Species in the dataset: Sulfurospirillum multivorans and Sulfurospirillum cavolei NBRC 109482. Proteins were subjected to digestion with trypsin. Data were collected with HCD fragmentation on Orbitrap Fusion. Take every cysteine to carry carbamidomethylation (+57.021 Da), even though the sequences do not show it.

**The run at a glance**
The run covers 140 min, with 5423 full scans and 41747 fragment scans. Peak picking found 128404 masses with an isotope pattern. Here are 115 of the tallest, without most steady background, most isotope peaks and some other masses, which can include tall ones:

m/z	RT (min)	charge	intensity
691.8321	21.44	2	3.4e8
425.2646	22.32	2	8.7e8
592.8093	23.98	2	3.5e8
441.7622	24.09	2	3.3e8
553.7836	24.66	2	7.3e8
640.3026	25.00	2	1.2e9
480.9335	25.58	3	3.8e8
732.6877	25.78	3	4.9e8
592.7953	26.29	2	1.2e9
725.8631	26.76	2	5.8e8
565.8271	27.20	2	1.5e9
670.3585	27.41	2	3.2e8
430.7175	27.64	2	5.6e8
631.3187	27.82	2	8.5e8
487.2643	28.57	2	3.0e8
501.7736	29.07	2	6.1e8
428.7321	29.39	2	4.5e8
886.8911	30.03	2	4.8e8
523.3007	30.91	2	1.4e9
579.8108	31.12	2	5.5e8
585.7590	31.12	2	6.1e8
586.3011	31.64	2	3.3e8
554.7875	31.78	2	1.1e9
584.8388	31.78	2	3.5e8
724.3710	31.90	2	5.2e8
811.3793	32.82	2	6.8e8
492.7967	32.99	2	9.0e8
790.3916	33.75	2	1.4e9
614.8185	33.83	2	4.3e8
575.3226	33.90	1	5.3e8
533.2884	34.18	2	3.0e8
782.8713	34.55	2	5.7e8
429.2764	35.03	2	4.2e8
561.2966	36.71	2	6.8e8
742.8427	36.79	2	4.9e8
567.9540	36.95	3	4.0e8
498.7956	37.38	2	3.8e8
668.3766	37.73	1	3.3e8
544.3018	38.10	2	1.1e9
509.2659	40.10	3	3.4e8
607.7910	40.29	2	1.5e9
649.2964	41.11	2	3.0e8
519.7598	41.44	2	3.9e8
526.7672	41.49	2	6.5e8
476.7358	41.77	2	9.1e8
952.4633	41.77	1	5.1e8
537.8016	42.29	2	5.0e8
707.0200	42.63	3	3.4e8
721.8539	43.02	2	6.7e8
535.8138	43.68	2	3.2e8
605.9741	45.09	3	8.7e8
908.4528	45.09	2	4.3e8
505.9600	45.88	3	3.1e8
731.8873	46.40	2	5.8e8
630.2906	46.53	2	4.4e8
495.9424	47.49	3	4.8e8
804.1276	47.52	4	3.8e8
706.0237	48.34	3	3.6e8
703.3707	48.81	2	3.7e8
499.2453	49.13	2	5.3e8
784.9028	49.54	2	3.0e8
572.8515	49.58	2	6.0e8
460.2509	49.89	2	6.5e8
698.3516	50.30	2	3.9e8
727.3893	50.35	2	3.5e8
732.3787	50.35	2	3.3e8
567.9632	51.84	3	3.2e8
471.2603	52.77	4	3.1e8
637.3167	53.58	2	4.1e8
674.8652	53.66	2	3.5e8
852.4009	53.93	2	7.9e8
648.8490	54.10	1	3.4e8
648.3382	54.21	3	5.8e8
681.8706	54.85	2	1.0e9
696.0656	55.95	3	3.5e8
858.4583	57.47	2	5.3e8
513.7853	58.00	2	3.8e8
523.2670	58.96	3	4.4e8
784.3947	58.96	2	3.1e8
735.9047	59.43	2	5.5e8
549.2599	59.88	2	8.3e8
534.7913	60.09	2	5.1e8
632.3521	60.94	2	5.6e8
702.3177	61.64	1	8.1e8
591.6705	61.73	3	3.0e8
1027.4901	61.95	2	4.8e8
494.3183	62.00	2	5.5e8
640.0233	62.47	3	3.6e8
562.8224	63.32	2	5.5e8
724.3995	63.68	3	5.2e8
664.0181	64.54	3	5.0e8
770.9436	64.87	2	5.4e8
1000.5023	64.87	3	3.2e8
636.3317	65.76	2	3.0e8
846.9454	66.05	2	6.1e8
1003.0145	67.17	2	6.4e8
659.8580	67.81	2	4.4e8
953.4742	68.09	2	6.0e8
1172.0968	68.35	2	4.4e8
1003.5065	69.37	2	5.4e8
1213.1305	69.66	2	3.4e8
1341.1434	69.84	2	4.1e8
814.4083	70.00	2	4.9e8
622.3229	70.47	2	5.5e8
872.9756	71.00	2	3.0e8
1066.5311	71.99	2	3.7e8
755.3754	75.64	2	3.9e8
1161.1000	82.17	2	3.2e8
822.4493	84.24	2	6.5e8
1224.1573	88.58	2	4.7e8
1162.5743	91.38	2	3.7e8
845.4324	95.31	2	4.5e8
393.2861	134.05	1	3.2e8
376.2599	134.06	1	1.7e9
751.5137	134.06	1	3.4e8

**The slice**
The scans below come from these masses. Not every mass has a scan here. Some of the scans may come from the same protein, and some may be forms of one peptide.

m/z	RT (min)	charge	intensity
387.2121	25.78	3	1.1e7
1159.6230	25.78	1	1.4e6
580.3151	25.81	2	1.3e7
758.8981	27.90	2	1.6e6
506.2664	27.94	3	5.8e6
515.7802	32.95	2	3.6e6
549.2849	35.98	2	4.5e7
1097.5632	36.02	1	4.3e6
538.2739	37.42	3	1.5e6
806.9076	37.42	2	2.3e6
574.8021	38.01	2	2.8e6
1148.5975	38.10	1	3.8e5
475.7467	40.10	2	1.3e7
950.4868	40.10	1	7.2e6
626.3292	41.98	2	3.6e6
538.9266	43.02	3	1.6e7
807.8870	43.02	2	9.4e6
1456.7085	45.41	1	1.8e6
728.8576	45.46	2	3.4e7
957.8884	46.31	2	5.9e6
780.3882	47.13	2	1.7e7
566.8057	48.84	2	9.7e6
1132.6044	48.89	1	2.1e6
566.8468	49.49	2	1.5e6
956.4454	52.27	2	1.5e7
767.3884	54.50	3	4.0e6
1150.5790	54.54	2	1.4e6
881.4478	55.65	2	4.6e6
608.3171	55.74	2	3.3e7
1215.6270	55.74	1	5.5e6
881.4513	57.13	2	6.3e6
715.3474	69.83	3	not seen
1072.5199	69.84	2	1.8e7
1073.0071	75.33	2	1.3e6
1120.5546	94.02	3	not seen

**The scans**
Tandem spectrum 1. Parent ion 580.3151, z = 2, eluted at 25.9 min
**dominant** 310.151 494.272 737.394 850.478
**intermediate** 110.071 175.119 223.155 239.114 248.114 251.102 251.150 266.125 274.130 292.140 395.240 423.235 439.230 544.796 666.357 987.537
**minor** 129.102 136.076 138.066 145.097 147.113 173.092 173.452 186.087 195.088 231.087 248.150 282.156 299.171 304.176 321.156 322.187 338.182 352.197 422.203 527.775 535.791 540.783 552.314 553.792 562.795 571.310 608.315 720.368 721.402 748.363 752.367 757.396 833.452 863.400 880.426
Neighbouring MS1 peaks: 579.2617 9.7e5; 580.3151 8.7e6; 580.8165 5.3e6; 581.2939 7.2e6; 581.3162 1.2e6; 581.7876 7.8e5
Peptide candidates:
1. ATHIANITYR	confident, 99%
Ions assigned: 110.071 -> Imm-H | 136.076 -> Imm-Y | 145.097 -> a2 | 173.092 -> b2 | 175.119 -> y1 | 186.087 -> internal-AN | 223.155 -> internal-HI-28 | 239.114 -> internal-TH | 251.150 -> internal-HI | 282.156 -> a3 | 292.140 -> b3-18 | 299.171 -> internal-IAN | 310.151 -> b3 | 321.156 -> y2-17 | 322.187 -> internal-HIA | 338.182 -> y2 | 352.197 -> b7-18^2+ | 395.240 -> a4 | 422.203 -> y3-17 | 423.235 -> b4 | 439.230 -> y3 | 494.272 -> b5 | 535.791 -> y9-18^2+ | 544.796 -> y9^2+ | 552.314 -> y4 | 571.310 -> prec-18^2+ | 608.315 -> b6 | 666.357 -> y5 | 720.368 -> y6-17 | 721.402 -> b7 | 737.394 -> y6 | 833.452 -> y7-17 | 850.478 -> y7 | 987.537 -> y8

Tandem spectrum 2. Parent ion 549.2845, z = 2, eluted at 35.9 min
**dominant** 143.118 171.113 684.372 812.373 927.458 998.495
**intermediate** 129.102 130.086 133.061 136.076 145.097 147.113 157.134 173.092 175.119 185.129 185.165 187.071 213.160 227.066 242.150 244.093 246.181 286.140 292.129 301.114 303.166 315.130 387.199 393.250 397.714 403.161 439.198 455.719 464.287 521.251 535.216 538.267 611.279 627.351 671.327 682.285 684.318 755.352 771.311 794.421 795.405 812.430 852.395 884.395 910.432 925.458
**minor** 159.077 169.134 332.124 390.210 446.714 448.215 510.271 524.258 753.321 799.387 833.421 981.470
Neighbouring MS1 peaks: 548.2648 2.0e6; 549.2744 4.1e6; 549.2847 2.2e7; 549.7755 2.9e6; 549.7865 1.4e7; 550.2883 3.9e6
Peptide candidates:
1. VADQGYAFVK	confident, 99%
Ions assigned: 129.102 -> y1-18 | 130.086 -> y1-17 | 136.076 -> Imm-Y | 143.118 -> a2 | 147.113 -> y1 | 159.077 -> internal-AD-28 | 171.113 -> b2 | 187.071 -> internal-AD | 244.093 -> internal-DQ | 246.181 -> y2 | 286.140 -> b3 | 292.129 -> internal-GYA | 301.114 -> internal-DQG | 315.130 -> internal-ADQ | 393.250 -> y3 | 439.198 -> internal-GYAF | 455.719 -> y8-17^2+ | 464.287 -> y4 | 627.351 -> y5 | 684.372 -> y6 | 795.405 -> y7-17 | 812.430 -> y7 | 852.395 -> b8 | 910.432 -> y8-17 | 927.458 -> y8 | 981.470 -> y9-17 | 998.495 -> y9
Probable second peptide in the scan: VLLCYGSER (2+), giving 175.119 -> y1 | 213.160 -> b2 | 448.215 -> y4 | 611.279 -> y5 | 771.311 -> y6 | 884.395 -> y7

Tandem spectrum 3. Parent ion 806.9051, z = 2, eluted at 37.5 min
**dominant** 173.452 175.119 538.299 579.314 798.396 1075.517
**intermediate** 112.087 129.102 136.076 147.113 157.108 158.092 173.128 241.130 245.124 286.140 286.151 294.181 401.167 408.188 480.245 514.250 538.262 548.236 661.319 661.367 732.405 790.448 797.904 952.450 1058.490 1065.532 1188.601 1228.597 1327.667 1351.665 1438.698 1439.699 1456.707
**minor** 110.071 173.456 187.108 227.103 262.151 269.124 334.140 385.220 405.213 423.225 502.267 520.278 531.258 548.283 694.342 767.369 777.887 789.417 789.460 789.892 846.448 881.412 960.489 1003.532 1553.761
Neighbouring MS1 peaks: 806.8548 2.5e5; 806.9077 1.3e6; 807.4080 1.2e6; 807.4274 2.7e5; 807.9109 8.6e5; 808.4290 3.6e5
Peptide candidates:
1. REVYLANNDLYSR	confident, 99%
Ions assigned: 112.087 -> Imm-R-17 | 136.076 -> Imm-Y | 157.108 -> y1-18 | 158.092 -> y1-17 | 175.119 -> y1 | 245.124 -> y2-17 | 262.151 -> y2 | 269.124 -> b2-17 | 286.151 -> b2 | 385.220 -> b3 | 408.188 -> y3-17 | 531.258 -> b4-17 | 538.262 -> b9^2+ | 538.299 -> y4 | 548.283 -> b4 | 661.367 -> b5 | 732.405 -> b6 | 767.369 -> y6 | 797.904 -> prec-18^2+ | 798.396 -> prec-17^2+ | 846.448 -> b7 | 881.412 -> y7 | 952.450 -> y8 | 960.489 -> b8 | 1058.490 -> b9-17 | 1065.532 -> y9 | 1075.517 -> b9 | 1188.601 -> b10 | 1228.597 -> y10 | 1327.667 -> y11 | 1351.665 -> b11 | 1438.698 -> b12 | 1439.699 -> b12 M+1 | 1456.707 -> y12

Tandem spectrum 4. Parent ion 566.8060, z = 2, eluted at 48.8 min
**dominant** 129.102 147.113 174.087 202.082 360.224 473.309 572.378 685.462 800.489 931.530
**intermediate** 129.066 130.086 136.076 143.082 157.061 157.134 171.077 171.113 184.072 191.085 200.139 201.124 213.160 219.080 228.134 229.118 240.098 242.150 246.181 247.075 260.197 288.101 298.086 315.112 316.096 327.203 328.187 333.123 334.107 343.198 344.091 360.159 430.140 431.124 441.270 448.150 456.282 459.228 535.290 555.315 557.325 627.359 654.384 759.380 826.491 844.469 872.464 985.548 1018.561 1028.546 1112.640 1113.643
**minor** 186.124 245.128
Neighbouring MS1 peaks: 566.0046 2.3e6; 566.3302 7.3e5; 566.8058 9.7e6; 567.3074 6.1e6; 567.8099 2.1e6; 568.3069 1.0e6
Peptide candidates:
1. NSMDLVINVK	confident, 99%
Ions assigned: 129.102 -> y1-18 | 130.086 -> y1-17 | 147.113 -> y1 | 174.087 -> a2 | 184.072 -> b2-18 | 191.085 -> internal-SM-28 | 200.139 -> internal-IN-28 | 201.124 -> internal-DL-28 | 202.082 -> b2 | 213.160 -> internal-LV | 219.080 -> internal-SM | 228.134 -> internal-IN | 229.118 -> internal-DL | 246.181 -> y2 | 247.075 -> internal-MD | 315.112 -> b3-18 | 316.096 -> b3-17 | 327.203 -> internal-VIN | 328.187 -> internal-DLV | 333.123 -> b3 | 334.107 -> internal-SMD | 343.198 -> y3-17 | 360.159 -> internal-MDL | 360.224 -> y3 | 430.140 -> b4-18 | 431.124 -> b4-17 | 441.270 -> internal-DLVI | 448.150 -> b4 | 456.282 -> y4-17 | 459.228 -> internal-MDLV | 473.309 -> y4 | 572.378 -> y5 | 685.462 -> y6 | 800.489 -> y7 | 931.530 -> y8 | 1018.561 -> y9

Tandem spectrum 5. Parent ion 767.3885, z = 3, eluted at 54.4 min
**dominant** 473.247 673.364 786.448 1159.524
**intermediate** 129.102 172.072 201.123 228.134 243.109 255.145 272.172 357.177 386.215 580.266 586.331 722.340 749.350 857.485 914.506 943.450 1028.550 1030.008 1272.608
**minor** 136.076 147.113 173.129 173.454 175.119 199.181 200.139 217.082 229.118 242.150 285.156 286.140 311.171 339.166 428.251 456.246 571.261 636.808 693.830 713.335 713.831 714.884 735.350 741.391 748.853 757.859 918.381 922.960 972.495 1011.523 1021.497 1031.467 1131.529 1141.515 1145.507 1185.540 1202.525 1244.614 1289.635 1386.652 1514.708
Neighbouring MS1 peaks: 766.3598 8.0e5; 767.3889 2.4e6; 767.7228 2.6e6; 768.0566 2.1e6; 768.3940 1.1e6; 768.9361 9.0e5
Peptide candidates:
1. AGIDVERSDSELNGALSLSNPR	confident, 99%
Ions assigned: 172.072 -> internal-NG | 173.129 -> internal-LS-28 | 175.119 -> y1 | 200.139 -> internal-LN-28 | 201.123 -> internal-LS | 217.082 -> internal-SE | 228.134 -> internal-LN | 229.118 -> internal-ID | 242.150 -> b3 | 243.109 -> internal-NGA | 255.145 -> y2-17 | 272.172 -> y2 | 285.156 -> y5-17^2+ | 286.140 -> internal-GID | 339.166 -> b4-18 | 357.177 -> b4 | 386.215 -> y3 | 428.251 -> a5 | 456.246 -> b5 | 473.247 -> y4 | 571.261 -> b11-18^2+ | 580.266 -> b11^2+ | 586.331 -> y5 | 636.808 -> b12^2+ | 673.364 -> y6 | 693.830 -> b13^2+ | 713.335 -> b14-18^2+ | 713.831 -> b14-17^2+ | 722.340 -> b14^2+ | 741.391 -> b7 | 748.853 -> b15-18^2+ | 749.350 -> b15-17^2+ | 757.859 -> b15^2+ | 786.448 -> y7 | 857.485 -> y8 | 914.506 -> y9 | 922.960 -> y17^2+ | 943.450 -> b9 | 972.495 -> y18^2+ | 1011.523 -> y10-17 | 1021.497 -> y19-17^2+ | 1028.550 -> y10 | 1030.008 -> y19^2+ | 1131.529 -> a11 | 1141.515 -> b11-18 | 1159.524 -> b11 | 1244.614 -> a12 | 1272.608 -> b12 | 1386.652 -> b13 | 1514.708 -> b15

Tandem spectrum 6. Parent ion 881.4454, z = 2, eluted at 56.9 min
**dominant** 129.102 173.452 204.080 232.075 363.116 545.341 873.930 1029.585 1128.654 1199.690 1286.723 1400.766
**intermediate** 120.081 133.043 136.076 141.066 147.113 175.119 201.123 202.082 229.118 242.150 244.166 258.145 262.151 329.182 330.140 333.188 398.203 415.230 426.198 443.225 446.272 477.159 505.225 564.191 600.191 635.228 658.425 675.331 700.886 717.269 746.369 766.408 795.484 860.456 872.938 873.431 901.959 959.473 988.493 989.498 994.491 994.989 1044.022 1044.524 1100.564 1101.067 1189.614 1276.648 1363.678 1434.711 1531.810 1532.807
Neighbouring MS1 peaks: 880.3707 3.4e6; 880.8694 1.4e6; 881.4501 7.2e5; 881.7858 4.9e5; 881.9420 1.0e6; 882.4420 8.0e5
Peptide candidates:
1. SGIAASSSLEIAGLGGDEK	probable, 90%
Ions assigned: 129.102 -> y1-18 | 147.113 -> y1 | 258.145 -> b3 | 329.182 -> b4 | 505.225 -> y5 | 675.331 -> y7 | 746.369 -> y8 | 872.938 -> prec-17^2+ | 988.493 -> y10 | 989.498 -> y10 M+1

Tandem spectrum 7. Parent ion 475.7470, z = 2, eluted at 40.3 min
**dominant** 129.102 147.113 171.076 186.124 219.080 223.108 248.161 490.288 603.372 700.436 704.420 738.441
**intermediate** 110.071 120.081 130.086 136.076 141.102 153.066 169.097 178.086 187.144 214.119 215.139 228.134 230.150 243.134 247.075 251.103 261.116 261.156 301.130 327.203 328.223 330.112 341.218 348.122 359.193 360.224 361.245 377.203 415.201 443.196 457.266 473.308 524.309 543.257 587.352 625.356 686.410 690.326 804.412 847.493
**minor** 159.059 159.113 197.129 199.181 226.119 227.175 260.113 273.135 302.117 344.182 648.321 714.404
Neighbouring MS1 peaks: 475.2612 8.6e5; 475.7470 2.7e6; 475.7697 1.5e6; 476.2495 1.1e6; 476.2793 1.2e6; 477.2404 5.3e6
Peptide candidates:
1. DMTLIETK	confident, 99%
Ions assigned: 129.102 -> y1-18 | 130.086 -> y1-17 | 147.113 -> y1 | 187.144 -> internal-TL-28 | 197.129 -> internal-TL-18 | 199.181 -> internal-LI-28 | 215.139 -> internal-TL | 219.080 -> a2 | 227.175 -> internal-LI | 230.150 -> y2-18 | 243.134 -> internal-IE | 247.075 -> b2 | 248.161 -> y2 | 328.223 -> internal-TLI | 330.112 -> b3-18 | 344.182 -> internal-IET | 348.122 -> b3 | 359.193 -> y3-18 | 377.203 -> y3 | 443.196 -> b4-18 | 457.266 -> internal-TLIE | 490.288 -> y4 | 603.372 -> y5 | 686.410 -> y6-18 | 704.420 -> y6
Probable second peptide in the scan: NVITYITK (2+), giving 214.119 -> b2 | 327.203 -> b3 | 361.245 -> y3 | 524.309 -> y4 | 625.356 -> y5 | 738.441 -> y6

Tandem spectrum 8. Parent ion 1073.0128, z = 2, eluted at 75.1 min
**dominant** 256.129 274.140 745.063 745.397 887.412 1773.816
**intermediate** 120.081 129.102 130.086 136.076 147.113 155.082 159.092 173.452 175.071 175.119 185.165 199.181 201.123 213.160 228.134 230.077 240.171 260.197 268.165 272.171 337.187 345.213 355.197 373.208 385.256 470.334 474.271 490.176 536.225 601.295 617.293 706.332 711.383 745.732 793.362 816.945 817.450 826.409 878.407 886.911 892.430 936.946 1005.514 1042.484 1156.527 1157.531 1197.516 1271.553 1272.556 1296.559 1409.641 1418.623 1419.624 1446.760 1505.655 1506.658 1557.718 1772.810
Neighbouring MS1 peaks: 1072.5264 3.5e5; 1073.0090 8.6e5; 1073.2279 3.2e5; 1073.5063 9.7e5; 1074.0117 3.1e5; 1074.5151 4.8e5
Peptide candidates:
1. SSVVPGISFN[Deamidated]NTDDYYLPR	confident, 98%
Ions assigned: 120.081 -> Imm-F | 136.076 -> Imm-Y | 175.071 -> b2 | 175.119 -> y1 | 256.129 -> b3-18 | 268.165 -> internal-PGI | 272.171 -> y2 | 274.140 -> b3 | 345.213 -> a4 | 355.197 -> b4-18 | 373.208 -> b4 | 385.256 -> y3 | 617.293 -> internal-PGISFN[Deamidated] | 711.383 -> y5 | 826.409 -> y6 | 886.911 -> y15^2+ | 1042.484 -> y8 | 1156.527 -> y9 | 1157.531 -> y9 M+1 | 1271.553 -> y10 | 1272.556 -> y10 M+1 | 1418.623 -> y11 | 1505.655 -> y12 | 1772.810 -> y15

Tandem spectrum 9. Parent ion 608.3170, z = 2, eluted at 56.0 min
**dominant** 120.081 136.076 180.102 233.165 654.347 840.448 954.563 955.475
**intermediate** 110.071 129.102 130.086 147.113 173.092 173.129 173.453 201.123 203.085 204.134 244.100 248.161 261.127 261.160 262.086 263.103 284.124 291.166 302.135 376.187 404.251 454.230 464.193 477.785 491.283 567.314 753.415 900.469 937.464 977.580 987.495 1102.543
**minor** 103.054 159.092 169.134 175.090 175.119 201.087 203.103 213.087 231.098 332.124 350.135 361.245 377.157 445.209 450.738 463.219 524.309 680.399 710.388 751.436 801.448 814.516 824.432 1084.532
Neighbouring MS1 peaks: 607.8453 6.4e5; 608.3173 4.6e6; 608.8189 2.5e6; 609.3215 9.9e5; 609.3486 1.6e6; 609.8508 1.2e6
Peptide candidates:
1. LFDSVYSLSGK	confident, 99%
Ions assigned: 120.081 -> Imm-F | 129.102 -> y1-18 | 130.086 -> y1-17 | 136.076 -> Imm-Y | 147.113 -> y1 | 173.129 -> internal-SL-28 | 201.123 -> internal-SL | 204.134 -> y2 | 233.165 -> a2 | 261.160 -> b2 | 263.103 -> internal-FD | 284.124 -> internal-DSV-18 | 291.166 -> y3 | 302.135 -> internal-DSV | 332.124 -> internal-FDS-18 | 350.135 -> internal-FDS | 376.187 -> b3 | 404.251 -> y4 | 445.209 -> b4-18 | 463.219 -> b4 | 491.283 -> y5 | 654.347 -> y6 | 753.415 -> y7 | 840.448 -> y8 | 937.464 -> y9-18 | 955.475 -> y9 | 1084.532 -> y10-18 | 1102.543 -> y10

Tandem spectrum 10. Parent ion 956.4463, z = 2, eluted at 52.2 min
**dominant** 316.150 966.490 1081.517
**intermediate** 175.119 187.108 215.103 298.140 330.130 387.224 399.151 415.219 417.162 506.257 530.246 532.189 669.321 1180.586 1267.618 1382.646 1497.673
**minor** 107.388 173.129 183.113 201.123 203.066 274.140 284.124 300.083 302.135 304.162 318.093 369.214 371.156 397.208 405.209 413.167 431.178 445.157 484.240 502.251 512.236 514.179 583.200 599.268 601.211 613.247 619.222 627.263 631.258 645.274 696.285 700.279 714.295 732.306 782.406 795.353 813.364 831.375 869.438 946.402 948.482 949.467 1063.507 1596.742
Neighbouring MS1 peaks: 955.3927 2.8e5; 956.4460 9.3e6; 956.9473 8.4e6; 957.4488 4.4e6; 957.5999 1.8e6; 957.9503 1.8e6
Peptide candidates:
1. LSDVDDSVDPSLYTTER	confident, 99%
Ions assigned: 173.129 -> a2 | 175.119 -> y1 | 183.113 -> b2-18 | 187.108 -> internal-SV | 201.123 -> b2 | 203.066 -> internal-SD | 215.103 -> internal-DV | 284.124 -> internal-SDV-18 | 298.140 -> b3-18 | 300.083 -> internal-DDS-18 | 302.135 -> internal-SDV | 304.162 -> y2 | 316.150 -> b3 | 318.093 -> internal-DDS | 330.130 -> internal-DVD | 387.224 -> a4 | 397.208 -> b4-18 | 405.209 -> y3 | 415.219 -> b4 | 417.162 -> internal-SDVD | 445.157 -> internal-DVDD | 502.251 -> a5 | 506.257 -> y4 | 512.236 -> b5-18 | 530.246 -> b5 | 627.263 -> b6-18 | 645.274 -> b6 | 669.321 -> y5 | 714.295 -> b7-18 | 732.306 -> b7 | 782.406 -> y6 | 813.364 -> b8-18 | 831.375 -> b8 | 869.438 -> y7 | 946.402 -> b9 | 948.482 -> y8-18 | 949.467 -> y8-17 | 966.490 -> y8 | 1063.507 -> y9-18 | 1081.517 -> y9 | 1180.586 -> y10 | 1267.618 -> y11 | 1382.646 -> y12 | 1497.673 -> y13 | 1596.742 -> y14

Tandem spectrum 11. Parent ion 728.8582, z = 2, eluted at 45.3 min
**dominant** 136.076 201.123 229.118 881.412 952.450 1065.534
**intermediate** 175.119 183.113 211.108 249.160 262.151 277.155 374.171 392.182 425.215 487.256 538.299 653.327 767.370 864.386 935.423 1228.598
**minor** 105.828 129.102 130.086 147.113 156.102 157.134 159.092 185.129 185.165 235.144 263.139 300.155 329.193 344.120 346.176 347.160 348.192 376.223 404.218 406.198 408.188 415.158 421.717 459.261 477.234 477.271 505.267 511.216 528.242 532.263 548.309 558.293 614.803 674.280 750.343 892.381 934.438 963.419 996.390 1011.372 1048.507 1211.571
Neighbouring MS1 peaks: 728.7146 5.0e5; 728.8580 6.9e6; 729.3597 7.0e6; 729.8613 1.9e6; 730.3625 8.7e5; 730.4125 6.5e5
Relative to scan 3, this peptide measures about 156.09 Da lighter. The peaks in common include that scan's y1, y2, y4, y6, y7, y8, y9 and y10. Shifted by that mass: that scan's b4 to 392.182 (b3 here), b5 to 505.267 (b4 here).
Peptide candidates:
1. EVYLANNDLYSR	confident, 99%
Ions assigned: 136.076 -> Imm-Y | 157.134 -> internal-LA-28 | 175.119 -> y1 | 185.129 -> internal-LA | 201.123 -> a2 | 211.108 -> b2-18 | 229.118 -> b2 | 235.144 -> internal-VY-28 | 249.160 -> internal-YL-28 | 262.151 -> y2 | 263.139 -> internal-VY | 277.155 -> internal-YL | 344.120 -> internal-NND | 348.192 -> internal-YLA | 374.171 -> b3-18 | 376.223 -> internal-VYL | 392.182 -> b3 | 408.188 -> y3-17 | 415.158 -> internal-ANND | 425.215 -> y3 | 477.271 -> a4 | 487.256 -> b4-18 | 505.267 -> b4 | 538.299 -> y4 | 558.293 -> b5-18 | 614.803 -> y10^2+ | 653.327 -> y5 | 750.343 -> y6-17 | 767.370 -> y6 | 864.386 -> y7-17 | 881.412 -> y7 | 934.438 -> y8-18 | 935.423 -> y8-17 | 952.450 -> y8 | 1048.507 -> y9-17 | 1065.534 -> y9 | 1211.571 -> y10-17 | 1228.598 -> y10

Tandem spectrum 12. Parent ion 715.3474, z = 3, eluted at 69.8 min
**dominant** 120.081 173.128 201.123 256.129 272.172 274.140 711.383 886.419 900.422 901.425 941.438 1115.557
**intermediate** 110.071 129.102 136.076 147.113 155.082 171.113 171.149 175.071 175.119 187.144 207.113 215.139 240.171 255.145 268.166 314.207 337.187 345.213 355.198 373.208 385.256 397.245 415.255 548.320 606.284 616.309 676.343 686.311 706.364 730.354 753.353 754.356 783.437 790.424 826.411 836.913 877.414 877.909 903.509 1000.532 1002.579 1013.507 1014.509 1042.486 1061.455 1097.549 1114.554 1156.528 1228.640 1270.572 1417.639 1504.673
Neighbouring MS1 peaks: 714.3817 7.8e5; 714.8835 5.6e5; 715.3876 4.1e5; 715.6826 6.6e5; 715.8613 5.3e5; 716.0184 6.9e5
Compared with scan 8, this peptide measures about 0.99 Da lighter. The peaks in common include that scan's b4, y1, y2, y3, y5, y6, y8 and y9. Moved by the same mass, divided by the ion's charge: that scan's y10 to 1270.572, y11 to 1417.639, y12 to 1504.673, y15^2+ to 886.419.
Peptide candidates:
1. SSVVPGISFNNTDDYYLPR	confident, 99%
Ions assigned: 120.081 -> Imm-F | 136.076 -> Imm-Y | 155.082 -> internal-PG | 171.113 -> internal-GI | 175.071 -> b2 | 175.119 -> y1 | 255.145 -> y2-17 | 256.129 -> b3-18 | 268.166 -> internal-PGI | 272.172 -> y2 | 274.140 -> b3 | 345.213 -> a4 | 355.198 -> b4-18 | 373.208 -> b4 | 385.256 -> y3 | 548.320 -> y4 | 616.309 -> internal-PGISFN | 711.383 -> y5 | 826.411 -> y6 | 877.414 -> y15-18^2+ | 877.909 -> y15-17^2+ | 886.419 -> y15^2+ | 941.438 -> y7 | 1042.486 -> y8 | 1156.528 -> y9 | 1270.572 -> y10 | 1417.639 -> y11 | 1504.673 -> y12
Probable second peptide in the scan: TVITIFFENSTR (2+), giving 201.123 -> b2 | 314.207 -> b3 | 415.255 -> b4 | 606.284 -> y5 | 753.353 -> y6 | 900.422 -> y7 | 1013.507 -> y8 | 1114.554 -> y9

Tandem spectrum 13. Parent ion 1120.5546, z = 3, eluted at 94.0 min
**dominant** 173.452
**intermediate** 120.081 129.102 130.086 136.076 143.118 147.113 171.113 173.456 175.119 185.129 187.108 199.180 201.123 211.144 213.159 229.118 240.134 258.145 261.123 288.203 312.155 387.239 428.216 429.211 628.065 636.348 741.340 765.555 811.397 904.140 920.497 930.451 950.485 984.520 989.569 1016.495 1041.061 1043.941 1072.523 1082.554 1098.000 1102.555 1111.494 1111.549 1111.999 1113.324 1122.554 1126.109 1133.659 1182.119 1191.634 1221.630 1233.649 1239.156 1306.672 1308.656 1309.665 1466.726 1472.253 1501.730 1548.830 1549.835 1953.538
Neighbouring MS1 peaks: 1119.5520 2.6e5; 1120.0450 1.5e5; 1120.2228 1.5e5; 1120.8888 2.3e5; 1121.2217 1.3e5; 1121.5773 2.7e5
Peptide candidates:
1. EASTGSIGGGIGYGSSDGLLLSASVSDGNIFGSGLR isolated at M+1	probable, 90%
Ions assigned: 120.081 -> Imm-F | 136.076 -> Imm-Y | 175.119 -> y1 | 240.134 -> internal-GSI-18 | 258.145 -> internal-GSI | 288.203 -> y2 | 636.348 -> y6 | 920.497 -> y9 | 930.451 -> b11 | 1122.554 -> y11 | 1221.630 -> y12 | 1308.656 -> y13 | 1309.665 -> y13 M+1 | 1466.726 -> y15

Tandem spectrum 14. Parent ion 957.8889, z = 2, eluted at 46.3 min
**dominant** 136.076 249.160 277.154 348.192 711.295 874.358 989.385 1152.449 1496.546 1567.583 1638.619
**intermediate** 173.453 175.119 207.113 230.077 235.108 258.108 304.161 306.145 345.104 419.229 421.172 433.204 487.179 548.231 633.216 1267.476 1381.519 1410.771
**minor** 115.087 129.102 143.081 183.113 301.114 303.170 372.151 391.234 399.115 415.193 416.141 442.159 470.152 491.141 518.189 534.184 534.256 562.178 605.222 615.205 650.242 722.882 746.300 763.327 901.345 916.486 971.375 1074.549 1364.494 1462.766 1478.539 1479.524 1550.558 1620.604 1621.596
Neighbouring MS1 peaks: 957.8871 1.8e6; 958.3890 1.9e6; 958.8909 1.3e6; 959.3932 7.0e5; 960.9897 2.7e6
Peptide candidates:
1. IYAADNDYDYYDEER	confident, 99%
Ions assigned: 115.087 -> internal-AA-28 | 136.076 -> Imm-Y | 143.081 -> internal-AA | 175.119 -> y1 | 207.113 -> internal-YA-28 | 230.077 -> internal-DN | 235.108 -> internal-YA | 249.160 -> a2 | 258.108 -> internal-AAD | 277.154 -> b2 | 301.114 -> internal-ADN | 304.161 -> y2 | 306.145 -> internal-YAA | 345.104 -> internal-DND | 348.192 -> b3 | 372.151 -> internal-AADN | 391.234 -> a4 | 415.193 -> y3-18 | 416.141 -> internal-ADND | 419.229 -> b4 | 421.172 -> internal-YAAD | 433.204 -> y3 | 442.159 -> internal-YDY | 534.256 -> b5 | 548.231 -> y4 | 605.222 -> internal-YDYY | 711.295 -> y5 | 746.300 -> b7-17 | 763.327 -> b7 | 874.358 -> y6 | 901.345 -> y14^2+ | 971.375 -> y7-18 | 989.385 -> y7 | 1152.449 -> y8 | 1267.476 -> y9 | 1364.494 -> y10-17 | 1381.519 -> y10 | 1478.539 -> y11-18 | 1479.524 -> y11-17 | 1496.546 -> y11 | 1550.558 -> y12-17 | 1567.583 -> y12 | 1620.604 -> y13-18 | 1621.596 -> y13-17 | 1638.619 -> y13

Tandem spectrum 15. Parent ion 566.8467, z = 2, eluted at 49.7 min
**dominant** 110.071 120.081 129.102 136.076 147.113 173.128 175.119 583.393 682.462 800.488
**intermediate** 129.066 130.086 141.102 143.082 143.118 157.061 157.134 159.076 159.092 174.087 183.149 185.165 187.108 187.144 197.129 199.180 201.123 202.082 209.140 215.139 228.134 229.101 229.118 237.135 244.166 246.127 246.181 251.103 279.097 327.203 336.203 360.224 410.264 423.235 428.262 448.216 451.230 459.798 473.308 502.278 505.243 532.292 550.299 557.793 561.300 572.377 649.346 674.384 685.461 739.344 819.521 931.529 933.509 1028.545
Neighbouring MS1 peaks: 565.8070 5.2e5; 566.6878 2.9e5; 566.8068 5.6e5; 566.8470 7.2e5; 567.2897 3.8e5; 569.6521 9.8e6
Peptide candidates:
1. YGINIVLGRK	possible, 50%
2. something else	possible, 50%
Ions assigned: 129.102 -> y1-18 | 130.086 -> y1-17 | 136.076 -> Imm-Y | 147.113 -> y1 | 448.216 -> b4 | 473.308 -> y4 | 561.300 -> b5 | 572.377 -> y5 | 685.461 -> y6

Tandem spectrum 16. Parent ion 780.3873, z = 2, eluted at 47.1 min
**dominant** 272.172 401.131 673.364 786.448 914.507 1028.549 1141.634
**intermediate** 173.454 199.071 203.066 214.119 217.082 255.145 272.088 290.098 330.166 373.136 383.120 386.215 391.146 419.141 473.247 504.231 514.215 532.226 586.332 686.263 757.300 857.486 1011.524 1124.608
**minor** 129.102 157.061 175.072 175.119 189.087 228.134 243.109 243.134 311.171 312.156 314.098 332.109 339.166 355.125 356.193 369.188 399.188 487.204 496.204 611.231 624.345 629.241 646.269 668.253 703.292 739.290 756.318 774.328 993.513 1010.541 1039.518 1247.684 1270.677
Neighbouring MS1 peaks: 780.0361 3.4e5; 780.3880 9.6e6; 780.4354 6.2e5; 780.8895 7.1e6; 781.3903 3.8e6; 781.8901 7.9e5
Compared with scan 5, this peptide measures about 740.38 Da lighter. The peaks in common include that scan's y3, y4, y5, y6, y7, y8, y9 and y10. Moved by the same mass: that scan's b9 to 203.066 (b2 here), b11 to 419.141 (b4 here), b12 to 532.226 (b5 here), b13 to 646.269 (b6 here), b15 to 774.328 (b8 here).
Peptide candidates:
1. SDSELNGALSLSNPR	confident, 99%
Ions assigned: 175.072 -> a2 | 175.119 -> y1 | 189.087 -> internal-SE-28 | 199.071 -> internal-SE-18 | 203.066 -> b2 | 217.082 -> internal-SE | 228.134 -> internal-LN | 243.109 -> internal-NGA | 243.134 -> internal-EL | 255.145 -> y2-17 | 272.088 -> b3-18 | 272.172 -> y2 | 290.098 -> b3 | 312.156 -> internal-SEL-18 | 314.098 -> internal-DSE-18 | 330.166 -> internal-SEL | 332.109 -> internal-DSE | 356.193 -> internal-LNGA | 369.188 -> y3-17 | 386.215 -> y3 | 391.146 -> a4 | 401.131 -> b4-18 | 419.141 -> b4 | 473.247 -> y4 | 504.231 -> a5 | 514.215 -> b5-18 | 532.226 -> b5 | 586.332 -> y5 | 629.241 -> b6-17 | 646.269 -> b6 | 673.364 -> y6 | 686.263 -> b7-17 | 703.292 -> b7 | 756.318 -> b8-18 | 757.300 -> b8-17 | 774.328 -> b8 | 786.448 -> y7 | 857.486 -> y8 | 914.507 -> y9 | 1010.541 -> y10-18 | 1011.524 -> y10-17 | 1028.549 -> y10 | 1124.608 -> y11-17 | 1141.634 -> y11 | 1270.677 -> y12

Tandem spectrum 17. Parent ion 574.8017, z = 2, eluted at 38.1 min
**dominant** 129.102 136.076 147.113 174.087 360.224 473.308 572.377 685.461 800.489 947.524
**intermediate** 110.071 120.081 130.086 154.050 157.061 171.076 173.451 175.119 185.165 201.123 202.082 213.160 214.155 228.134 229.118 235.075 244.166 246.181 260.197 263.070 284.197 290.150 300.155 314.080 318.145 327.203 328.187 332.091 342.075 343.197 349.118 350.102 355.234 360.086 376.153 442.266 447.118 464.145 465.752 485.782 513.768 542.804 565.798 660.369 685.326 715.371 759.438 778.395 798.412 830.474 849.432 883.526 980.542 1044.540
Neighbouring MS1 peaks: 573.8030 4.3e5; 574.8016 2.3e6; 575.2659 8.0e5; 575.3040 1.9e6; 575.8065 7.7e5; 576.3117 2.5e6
Relative to scan 4, the neutral mass is about 15.99 Da heavier. Shared peaks include that scan's b2, y1, y2, y3, y4, y5, y6 and y7. Shifted by that mass: scan 4's b3 to 349.118, b4 to 464.145, y8 to 947.524.
Peptide candidates:
1. NSM[Oxidation]DLVINVK	confident, 99%
Ions assigned: 129.102 -> y1-18 | 130.086 -> y1-17 | 147.113 -> y1 | 174.087 -> a2 | 185.165 -> internal-LV-28 | 201.123 -> internal-DL-28 | 202.082 -> b2 | 213.160 -> internal-LV | 228.134 -> internal-IN | 229.118 -> internal-DL | 235.075 -> internal-SM[Oxidation] | 246.181 -> y2 | 263.070 -> internal-M[Oxidation]D | 327.203 -> internal-VIN | 328.187 -> internal-DLV | 332.091 -> b3-17 | 343.197 -> y3-17 | 349.118 -> b3 | 350.102 -> internal-SM[Oxidation]D | 360.224 -> y3 | 376.153 -> internal-M[Oxidation]DL | 447.118 -> b4-17 | 464.145 -> b4 | 465.752 -> y8-17^2+ | 473.308 -> y4 | 542.804 -> prec-64^2+ | 565.798 -> prec-18^2+ | 572.377 -> y5 | 685.461 -> y6 | 800.489 -> y7 | 883.526 -> y8-64 | 947.524 -> y8

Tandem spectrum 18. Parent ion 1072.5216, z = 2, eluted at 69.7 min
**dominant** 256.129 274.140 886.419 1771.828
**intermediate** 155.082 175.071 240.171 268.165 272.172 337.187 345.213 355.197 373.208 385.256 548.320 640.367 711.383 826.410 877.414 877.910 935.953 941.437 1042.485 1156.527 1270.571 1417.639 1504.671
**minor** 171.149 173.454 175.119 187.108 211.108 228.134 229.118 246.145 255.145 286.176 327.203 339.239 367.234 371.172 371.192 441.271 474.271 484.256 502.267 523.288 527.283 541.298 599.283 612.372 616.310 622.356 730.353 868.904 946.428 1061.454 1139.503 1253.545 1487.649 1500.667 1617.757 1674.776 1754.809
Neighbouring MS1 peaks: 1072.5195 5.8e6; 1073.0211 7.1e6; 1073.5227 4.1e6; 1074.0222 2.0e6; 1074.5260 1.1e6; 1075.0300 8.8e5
The same neutral mass as scan 12, at another charge and at about the same time. Recurring here: scan 12's y6, y7, y8, y9, y10, y11, y12 and y15^2+.
Peptide candidates:
1. SSVVPGISFNNTDDYYLPR	confident, 99%
Ions assigned: 155.082 -> internal-PG | 175.071 -> b2 | 175.119 -> y1 | 187.108 -> internal-SV | 246.145 -> a3 | 255.145 -> y2-17 | 256.129 -> b3-18 | 268.165 -> internal-PGI | 272.172 -> y2 | 274.140 -> b3 | 286.176 -> internal-SVV | 345.213 -> a4 | 355.197 -> b4-18 | 367.234 -> internal-VPGI | 373.208 -> b4 | 385.256 -> y3 | 502.267 -> internal-PGISF | 527.283 -> b6 | 548.320 -> y4 | 612.372 -> a7 | 616.310 -> internal-PGISFN | 622.356 -> b7-18 | 640.367 -> b7 | 711.383 -> y5 | 826.410 -> y6 | 877.414 -> y15-18^2+ | 877.910 -> y15-17^2+ | 886.419 -> y15^2+ | 935.953 -> y16^2+ | 941.437 -> y7 | 1042.485 -> y8 | 1139.503 -> y9-17 | 1156.527 -> y9 | 1253.545 -> y10-17 | 1270.571 -> y10 | 1417.639 -> y11 | 1487.649 -> y12-17 | 1504.671 -> y12 | 1617.757 -> y13 | 1674.776 -> y14 | 1754.809 -> y15-17 | 1771.828 -> y15

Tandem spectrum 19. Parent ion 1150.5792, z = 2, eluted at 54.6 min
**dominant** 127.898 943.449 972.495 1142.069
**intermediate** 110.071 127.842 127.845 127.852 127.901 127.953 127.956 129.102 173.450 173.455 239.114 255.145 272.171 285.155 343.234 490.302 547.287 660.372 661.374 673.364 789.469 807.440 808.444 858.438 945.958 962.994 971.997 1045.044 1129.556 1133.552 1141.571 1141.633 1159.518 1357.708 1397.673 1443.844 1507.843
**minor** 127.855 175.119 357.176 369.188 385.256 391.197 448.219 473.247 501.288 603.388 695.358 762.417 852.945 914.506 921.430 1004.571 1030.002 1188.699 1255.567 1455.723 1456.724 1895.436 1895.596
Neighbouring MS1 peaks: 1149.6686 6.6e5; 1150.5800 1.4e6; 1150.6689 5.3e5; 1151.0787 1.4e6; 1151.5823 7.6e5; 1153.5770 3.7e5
The same neutral mass as scan 5, at another charge and at about the same time. Recurring here: that scan's b11, y1, y2, y4, y6, y9, y18^2+ and y19^2+.
Peptide candidates:
1. AGIDVERSDSELNGALSLSNPR	probable, 90%
Ions assigned: 175.119 -> y1 | 255.145 -> y2-17 | 272.171 -> y2 | 285.155 -> internal-LNG | 357.176 -> b4 | 369.188 -> y3-17 | 473.247 -> y4 | 673.364 -> y6 | 858.438 -> y16^2+ | 914.506 -> y9 | 943.449 -> b9 | 972.495 -> y18^2+ | 1030.002 -> y19^2+ | 1141.571 -> prec-18^2+ | 1141.633 -> y11 | 1142.069 -> prec-17^2+ | 1159.518 -> b11 | 1357.708 -> y13

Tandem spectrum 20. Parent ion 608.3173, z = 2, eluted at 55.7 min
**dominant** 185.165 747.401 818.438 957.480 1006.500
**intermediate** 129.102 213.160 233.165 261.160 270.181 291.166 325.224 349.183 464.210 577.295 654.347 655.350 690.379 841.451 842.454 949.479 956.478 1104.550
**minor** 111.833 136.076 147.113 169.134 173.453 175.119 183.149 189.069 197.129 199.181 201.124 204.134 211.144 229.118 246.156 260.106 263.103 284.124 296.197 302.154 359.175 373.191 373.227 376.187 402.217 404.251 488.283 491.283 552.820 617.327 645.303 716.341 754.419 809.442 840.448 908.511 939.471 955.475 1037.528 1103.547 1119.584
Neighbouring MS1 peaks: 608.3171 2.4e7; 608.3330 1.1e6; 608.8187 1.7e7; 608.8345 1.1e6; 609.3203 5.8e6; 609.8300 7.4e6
Same precursor as scan 9 and at about the same time. Shared peaks include that scan's y1, y2, y3, y4, y5, y6, y8 and y9.
Peptide candidates:
1. LFDSVYSLSGK	probable, 90%
Ions assigned: 129.102 -> y1-18 | 136.076 -> Imm-Y | 147.113 -> y1 | 204.134 -> y2 | 233.165 -> a2 | 261.160 -> b2 | 291.166 -> y3 | 376.187 -> b3 | 404.251 -> y4 | 491.283 -> y5 | 654.347 -> y6 | 840.448 -> y8 | 955.475 -> y9

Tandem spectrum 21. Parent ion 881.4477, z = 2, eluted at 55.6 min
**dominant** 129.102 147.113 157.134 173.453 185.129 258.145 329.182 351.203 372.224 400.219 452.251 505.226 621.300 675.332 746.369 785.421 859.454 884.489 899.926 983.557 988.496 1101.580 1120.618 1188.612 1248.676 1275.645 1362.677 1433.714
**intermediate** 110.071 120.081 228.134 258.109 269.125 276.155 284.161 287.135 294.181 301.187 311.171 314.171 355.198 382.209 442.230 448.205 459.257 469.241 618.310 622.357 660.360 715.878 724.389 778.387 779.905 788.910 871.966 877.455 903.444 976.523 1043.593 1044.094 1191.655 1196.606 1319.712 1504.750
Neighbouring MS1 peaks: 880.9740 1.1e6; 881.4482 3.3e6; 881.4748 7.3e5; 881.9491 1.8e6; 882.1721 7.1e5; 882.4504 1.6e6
Same precursor as scan 6. Recurring here: that scan's b3, b4, y1, y5, y7, y8 and y10.
Peptide candidates:
1. SGIAASSSLEIAGLGGDEK	confident, 99%
Ions assigned: 129.102 -> y1-18 | 147.113 -> y1 | 157.134 -> internal-IA-28 | 185.129 -> internal-IA | 228.134 -> internal-GLG | 258.145 -> b3 | 276.155 -> y2 | 301.187 -> a4 | 311.171 -> b4-18 | 314.171 -> internal-EIA | 329.182 -> b4 | 372.224 -> a5 | 382.209 -> b5-18 | 400.219 -> b5 | 448.205 -> y4 | 469.241 -> b6-18 | 505.226 -> y5 | 618.310 -> y6 | 675.332 -> y7 | 746.369 -> y8 | 859.454 -> y9 | 903.444 -> b10 | 988.496 -> y10 | 1101.580 -> y11 | 1188.612 -> y12 | 1275.645 -> y13 | 1362.677 -> y14 | 1433.714 -> y15 | 1504.750 -> y16

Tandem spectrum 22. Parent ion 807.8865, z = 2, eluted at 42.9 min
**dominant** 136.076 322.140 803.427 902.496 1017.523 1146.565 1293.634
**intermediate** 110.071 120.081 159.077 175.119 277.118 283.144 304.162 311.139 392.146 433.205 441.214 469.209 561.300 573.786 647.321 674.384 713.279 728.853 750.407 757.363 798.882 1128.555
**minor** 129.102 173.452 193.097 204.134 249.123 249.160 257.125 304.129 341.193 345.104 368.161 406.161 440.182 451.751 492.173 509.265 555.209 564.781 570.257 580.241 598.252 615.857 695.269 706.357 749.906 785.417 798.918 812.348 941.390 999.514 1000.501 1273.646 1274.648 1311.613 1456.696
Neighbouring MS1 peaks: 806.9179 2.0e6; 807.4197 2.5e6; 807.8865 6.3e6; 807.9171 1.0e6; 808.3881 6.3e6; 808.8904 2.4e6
Peptide candidates:
1. TGYFEDVEIKEER	confident, 99%
Ions assigned: 120.081 -> Imm-F | 136.076 -> Imm-Y | 159.077 -> b2 | 175.119 -> y1 | 249.123 -> internal-FE-28 | 277.118 -> internal-FE | 283.144 -> internal-YF-28 | 304.129 -> b3-18 | 304.162 -> y2 | 311.139 -> internal-YF | 322.140 -> b3 | 368.161 -> internal-GYF | 392.146 -> internal-FED | 433.205 -> y3 | 440.182 -> internal-YFE | 441.214 -> a4 | 451.751 -> y7^2+ | 469.209 -> b4 | 509.265 -> y8^2+ | 555.209 -> internal-YFED | 561.300 -> y4 | 564.781 -> y9-18^2+ | 570.257 -> a5 | 573.786 -> y9^2+ | 580.241 -> b5-18 | 598.252 -> b5 | 647.321 -> y10^2+ | 674.384 -> y5 | 695.269 -> b6-18 | 713.279 -> b6 | 728.853 -> y11^2+ | 757.363 -> y12^2+ | 785.417 -> y6-18 | 798.882 -> prec-18^2+ | 803.427 -> y6 | 812.348 -> b7 | 902.496 -> y7 | 941.390 -> b8 | 999.514 -> y8-18 | 1000.501 -> y8-17 | 1017.523 -> y8 | 1128.555 -> y9-18 | 1146.565 -> y9 | 1293.634 -> y10 | 1311.613 -> b11 | 1456.696 -> y11

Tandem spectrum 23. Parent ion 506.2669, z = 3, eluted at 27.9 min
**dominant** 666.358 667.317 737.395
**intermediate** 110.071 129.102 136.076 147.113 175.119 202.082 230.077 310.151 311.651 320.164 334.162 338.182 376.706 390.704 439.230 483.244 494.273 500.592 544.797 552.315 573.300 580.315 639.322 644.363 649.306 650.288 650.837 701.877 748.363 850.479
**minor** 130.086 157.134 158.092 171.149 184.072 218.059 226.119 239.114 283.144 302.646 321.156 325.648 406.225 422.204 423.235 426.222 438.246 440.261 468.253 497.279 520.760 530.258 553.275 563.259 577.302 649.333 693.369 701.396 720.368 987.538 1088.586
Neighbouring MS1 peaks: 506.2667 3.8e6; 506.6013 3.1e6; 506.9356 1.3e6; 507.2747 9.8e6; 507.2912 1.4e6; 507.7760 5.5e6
Compared with scan 1, this peptide measures about 357.16 Da heavier. Shared peaks include that scan's y2, y3, y4, y5, y6, y7, y8 and y9^2+. Shifted by that mass: that scan's b2 to 530.258 (b5 here), b3 to 667.317 (b6 here).
Peptide candidates:
1. NDKATHIANITYR	confident, 99%
Ions assigned: 110.071 -> Imm-H | 136.076 -> Imm-Y | 158.092 -> y1-17 | 175.119 -> y1 | 202.082 -> a2 | 230.077 -> b2 | 239.114 -> internal-TH | 310.151 -> internal-ATH | 321.156 -> y2-17 | 325.648 -> b6-17^2+ | 334.162 -> b6^2+ | 338.182 -> y2 | 390.704 -> b7^2+ | 422.204 -> y3-17 | 423.235 -> internal-ATHI | 426.222 -> b8^2+ | 438.246 -> internal-KATH | 439.230 -> y3 | 468.253 -> y12^3+ | 483.244 -> b9^2+ | 494.273 -> y8^2+ | 500.592 -> prec-17^3+ | 530.258 -> b5 | 544.797 -> y9^2+ | 552.315 -> y4 | 580.315 -> y10^2+ | 639.322 -> a6 | 644.363 -> y11^2+ | 649.306 -> b6-18 | 649.333 -> y5-17 | 650.288 -> b6-17 | 666.358 -> y5 | 667.317 -> b6 | 693.369 -> y12-17^2+ | 701.877 -> y12^2+ | 720.368 -> y6-17 | 737.395 -> y6 | 850.479 -> y7 | 987.538 -> y8 | 1088.586 -> y9

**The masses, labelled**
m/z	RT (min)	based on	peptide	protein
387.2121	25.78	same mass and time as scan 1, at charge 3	ATHIANITYR	Outer membrane protein assembly factor BamA (A0AA86E1C2)
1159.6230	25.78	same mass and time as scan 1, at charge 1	ATHIANITYR	Outer membrane protein assembly factor BamA (A0AA86E1C2)
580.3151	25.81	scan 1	ATHIANITYR	Outer membrane protein assembly factor BamA (A0AA86E1C2)
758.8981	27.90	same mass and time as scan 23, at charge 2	NDKATHIANITYR	Outer membrane protein assembly factor BamA (A0AA86E1C2)
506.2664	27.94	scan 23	NDKATHIANITYR	Outer membrane protein assembly factor BamA (A0AA86E1C2)
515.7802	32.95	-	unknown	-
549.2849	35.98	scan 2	VADQGYAFVK	Outer membrane protein assembly factor BamA (A0AA86E1C2)
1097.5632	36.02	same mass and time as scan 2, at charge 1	VADQGYAFVK	Outer membrane protein assembly factor BamA (A0AA86E1C2)
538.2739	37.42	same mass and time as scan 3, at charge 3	REVYLANNDLYSR	Outer membrane protein assembly factor BamA (A0AA86E1C2)
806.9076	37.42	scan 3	REVYLANNDLYSR	Outer membrane protein assembly factor BamA (A0AA86E1C2)
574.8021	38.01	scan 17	NSM[Oxidation]DLVINVK	Outer membrane protein assembly factor BamA (A0AA86E1C2)
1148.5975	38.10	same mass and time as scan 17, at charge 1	NSM[Oxidation]DLVINVK	Outer membrane protein assembly factor BamA (A0AA86E1C2)
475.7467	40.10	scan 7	DMTLIETK	Outer membrane protein assembly factor BamA (A0AA86E1C2)
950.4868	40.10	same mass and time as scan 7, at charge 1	DMTLIETK	Outer membrane protein assembly factor BamA (A0AA86E1C2)
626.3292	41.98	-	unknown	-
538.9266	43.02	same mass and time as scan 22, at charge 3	TGYFEDVEIKEER	Outer membrane protein assembly factor BamA (A0AA86E1C2)
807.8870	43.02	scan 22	TGYFEDVEIKEER	Outer membrane protein assembly factor BamA (A0AA86E1C2)
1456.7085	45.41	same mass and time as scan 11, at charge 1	EVYLANNDLYSR	Outer membrane protein assembly factor BamA (A0AA86E1C2)
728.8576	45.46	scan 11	EVYLANNDLYSR	Outer membrane protein assembly factor BamA (A0AA86E1C2)
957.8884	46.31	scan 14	IYAADNDYDYYDEER	Outer membrane protein assembly factor BamA (A0AA86E1C2)
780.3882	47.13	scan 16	SDSELNGALSLSNPR	Outer membrane protein assembly factor BamA (A0AA86E1C2)
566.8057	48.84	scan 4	NSMDLVINVK	Outer membrane protein assembly factor BamA (A0AA86E1C2)
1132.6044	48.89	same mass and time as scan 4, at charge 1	NSMDLVINVK	Outer membrane protein assembly factor BamA (A0AA86E1C2)
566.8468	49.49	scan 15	YGINIVLGRK (uncertain)	Outer membrane protein assembly factor BamA (A0AA86E1C2), if the peptide is right
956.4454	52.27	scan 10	LSDVDDSVDPSLYTTER	Outer membrane protein assembly factor BamA (A0AA86E1C2)
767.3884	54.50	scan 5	AGIDVERSDSELNGALSLSNPR	Outer membrane protein assembly factor BamA (A0AA86E1C2)
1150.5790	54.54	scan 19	AGIDVERSDSELNGALSLSNPR	Outer membrane protein assembly factor BamA (A0AA86E1C2)
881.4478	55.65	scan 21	SGIAASSSLEIAGLGGDEK	Outer membrane protein assembly factor BamA (A0AA86E1C2)
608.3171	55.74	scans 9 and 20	LFDSVYSLSGK	Outer membrane protein assembly factor BamA (A0AA86E1C2)
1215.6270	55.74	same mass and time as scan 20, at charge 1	LFDSVYSLSGK	Outer membrane protein assembly factor BamA (A0AA86E1C2)
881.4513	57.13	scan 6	SGIAASSSLEIAGLGGDEK	Outer membrane protein assembly factor BamA (A0AA86E1C2)
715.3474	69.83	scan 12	SSVVPGISFNNTDDYYLPR	Outer membrane protein assembly factor BamA (A0AA86E1C2)
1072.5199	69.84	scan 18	SSVVPGISFNNTDDYYLPR	Outer membrane protein assembly factor BamA (A0AA86E1C2)
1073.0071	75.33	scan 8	SSVVPGISFN[Deamidated]NTDDYYLPR	Outer membrane protein assembly factor BamA (A0AA86E1C2)
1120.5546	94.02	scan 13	EASTGSIGGGIGYGSSDGLLLSASVSDGNIFGSGLR isolated at M+1	Outer membrane protein assembly factor BamA (A0AA86E1C2)

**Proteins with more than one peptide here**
- Scans 1, 2, 3, 4, 5, 6, 7, 8, 9, 10, 11, 12, 13, 14, 16, 17, 18, 19, 20, 21, 22 and 23: 16 peptides of Outer membrane protein assembly factor BamA (SMUL_0310, A0AA86E1C2). These scans cover residues 300-317, 324-336, 363-375, 388-400, 404-497, 525-541 and 545-582 of its 748 residues. Scan 15 may belong here too.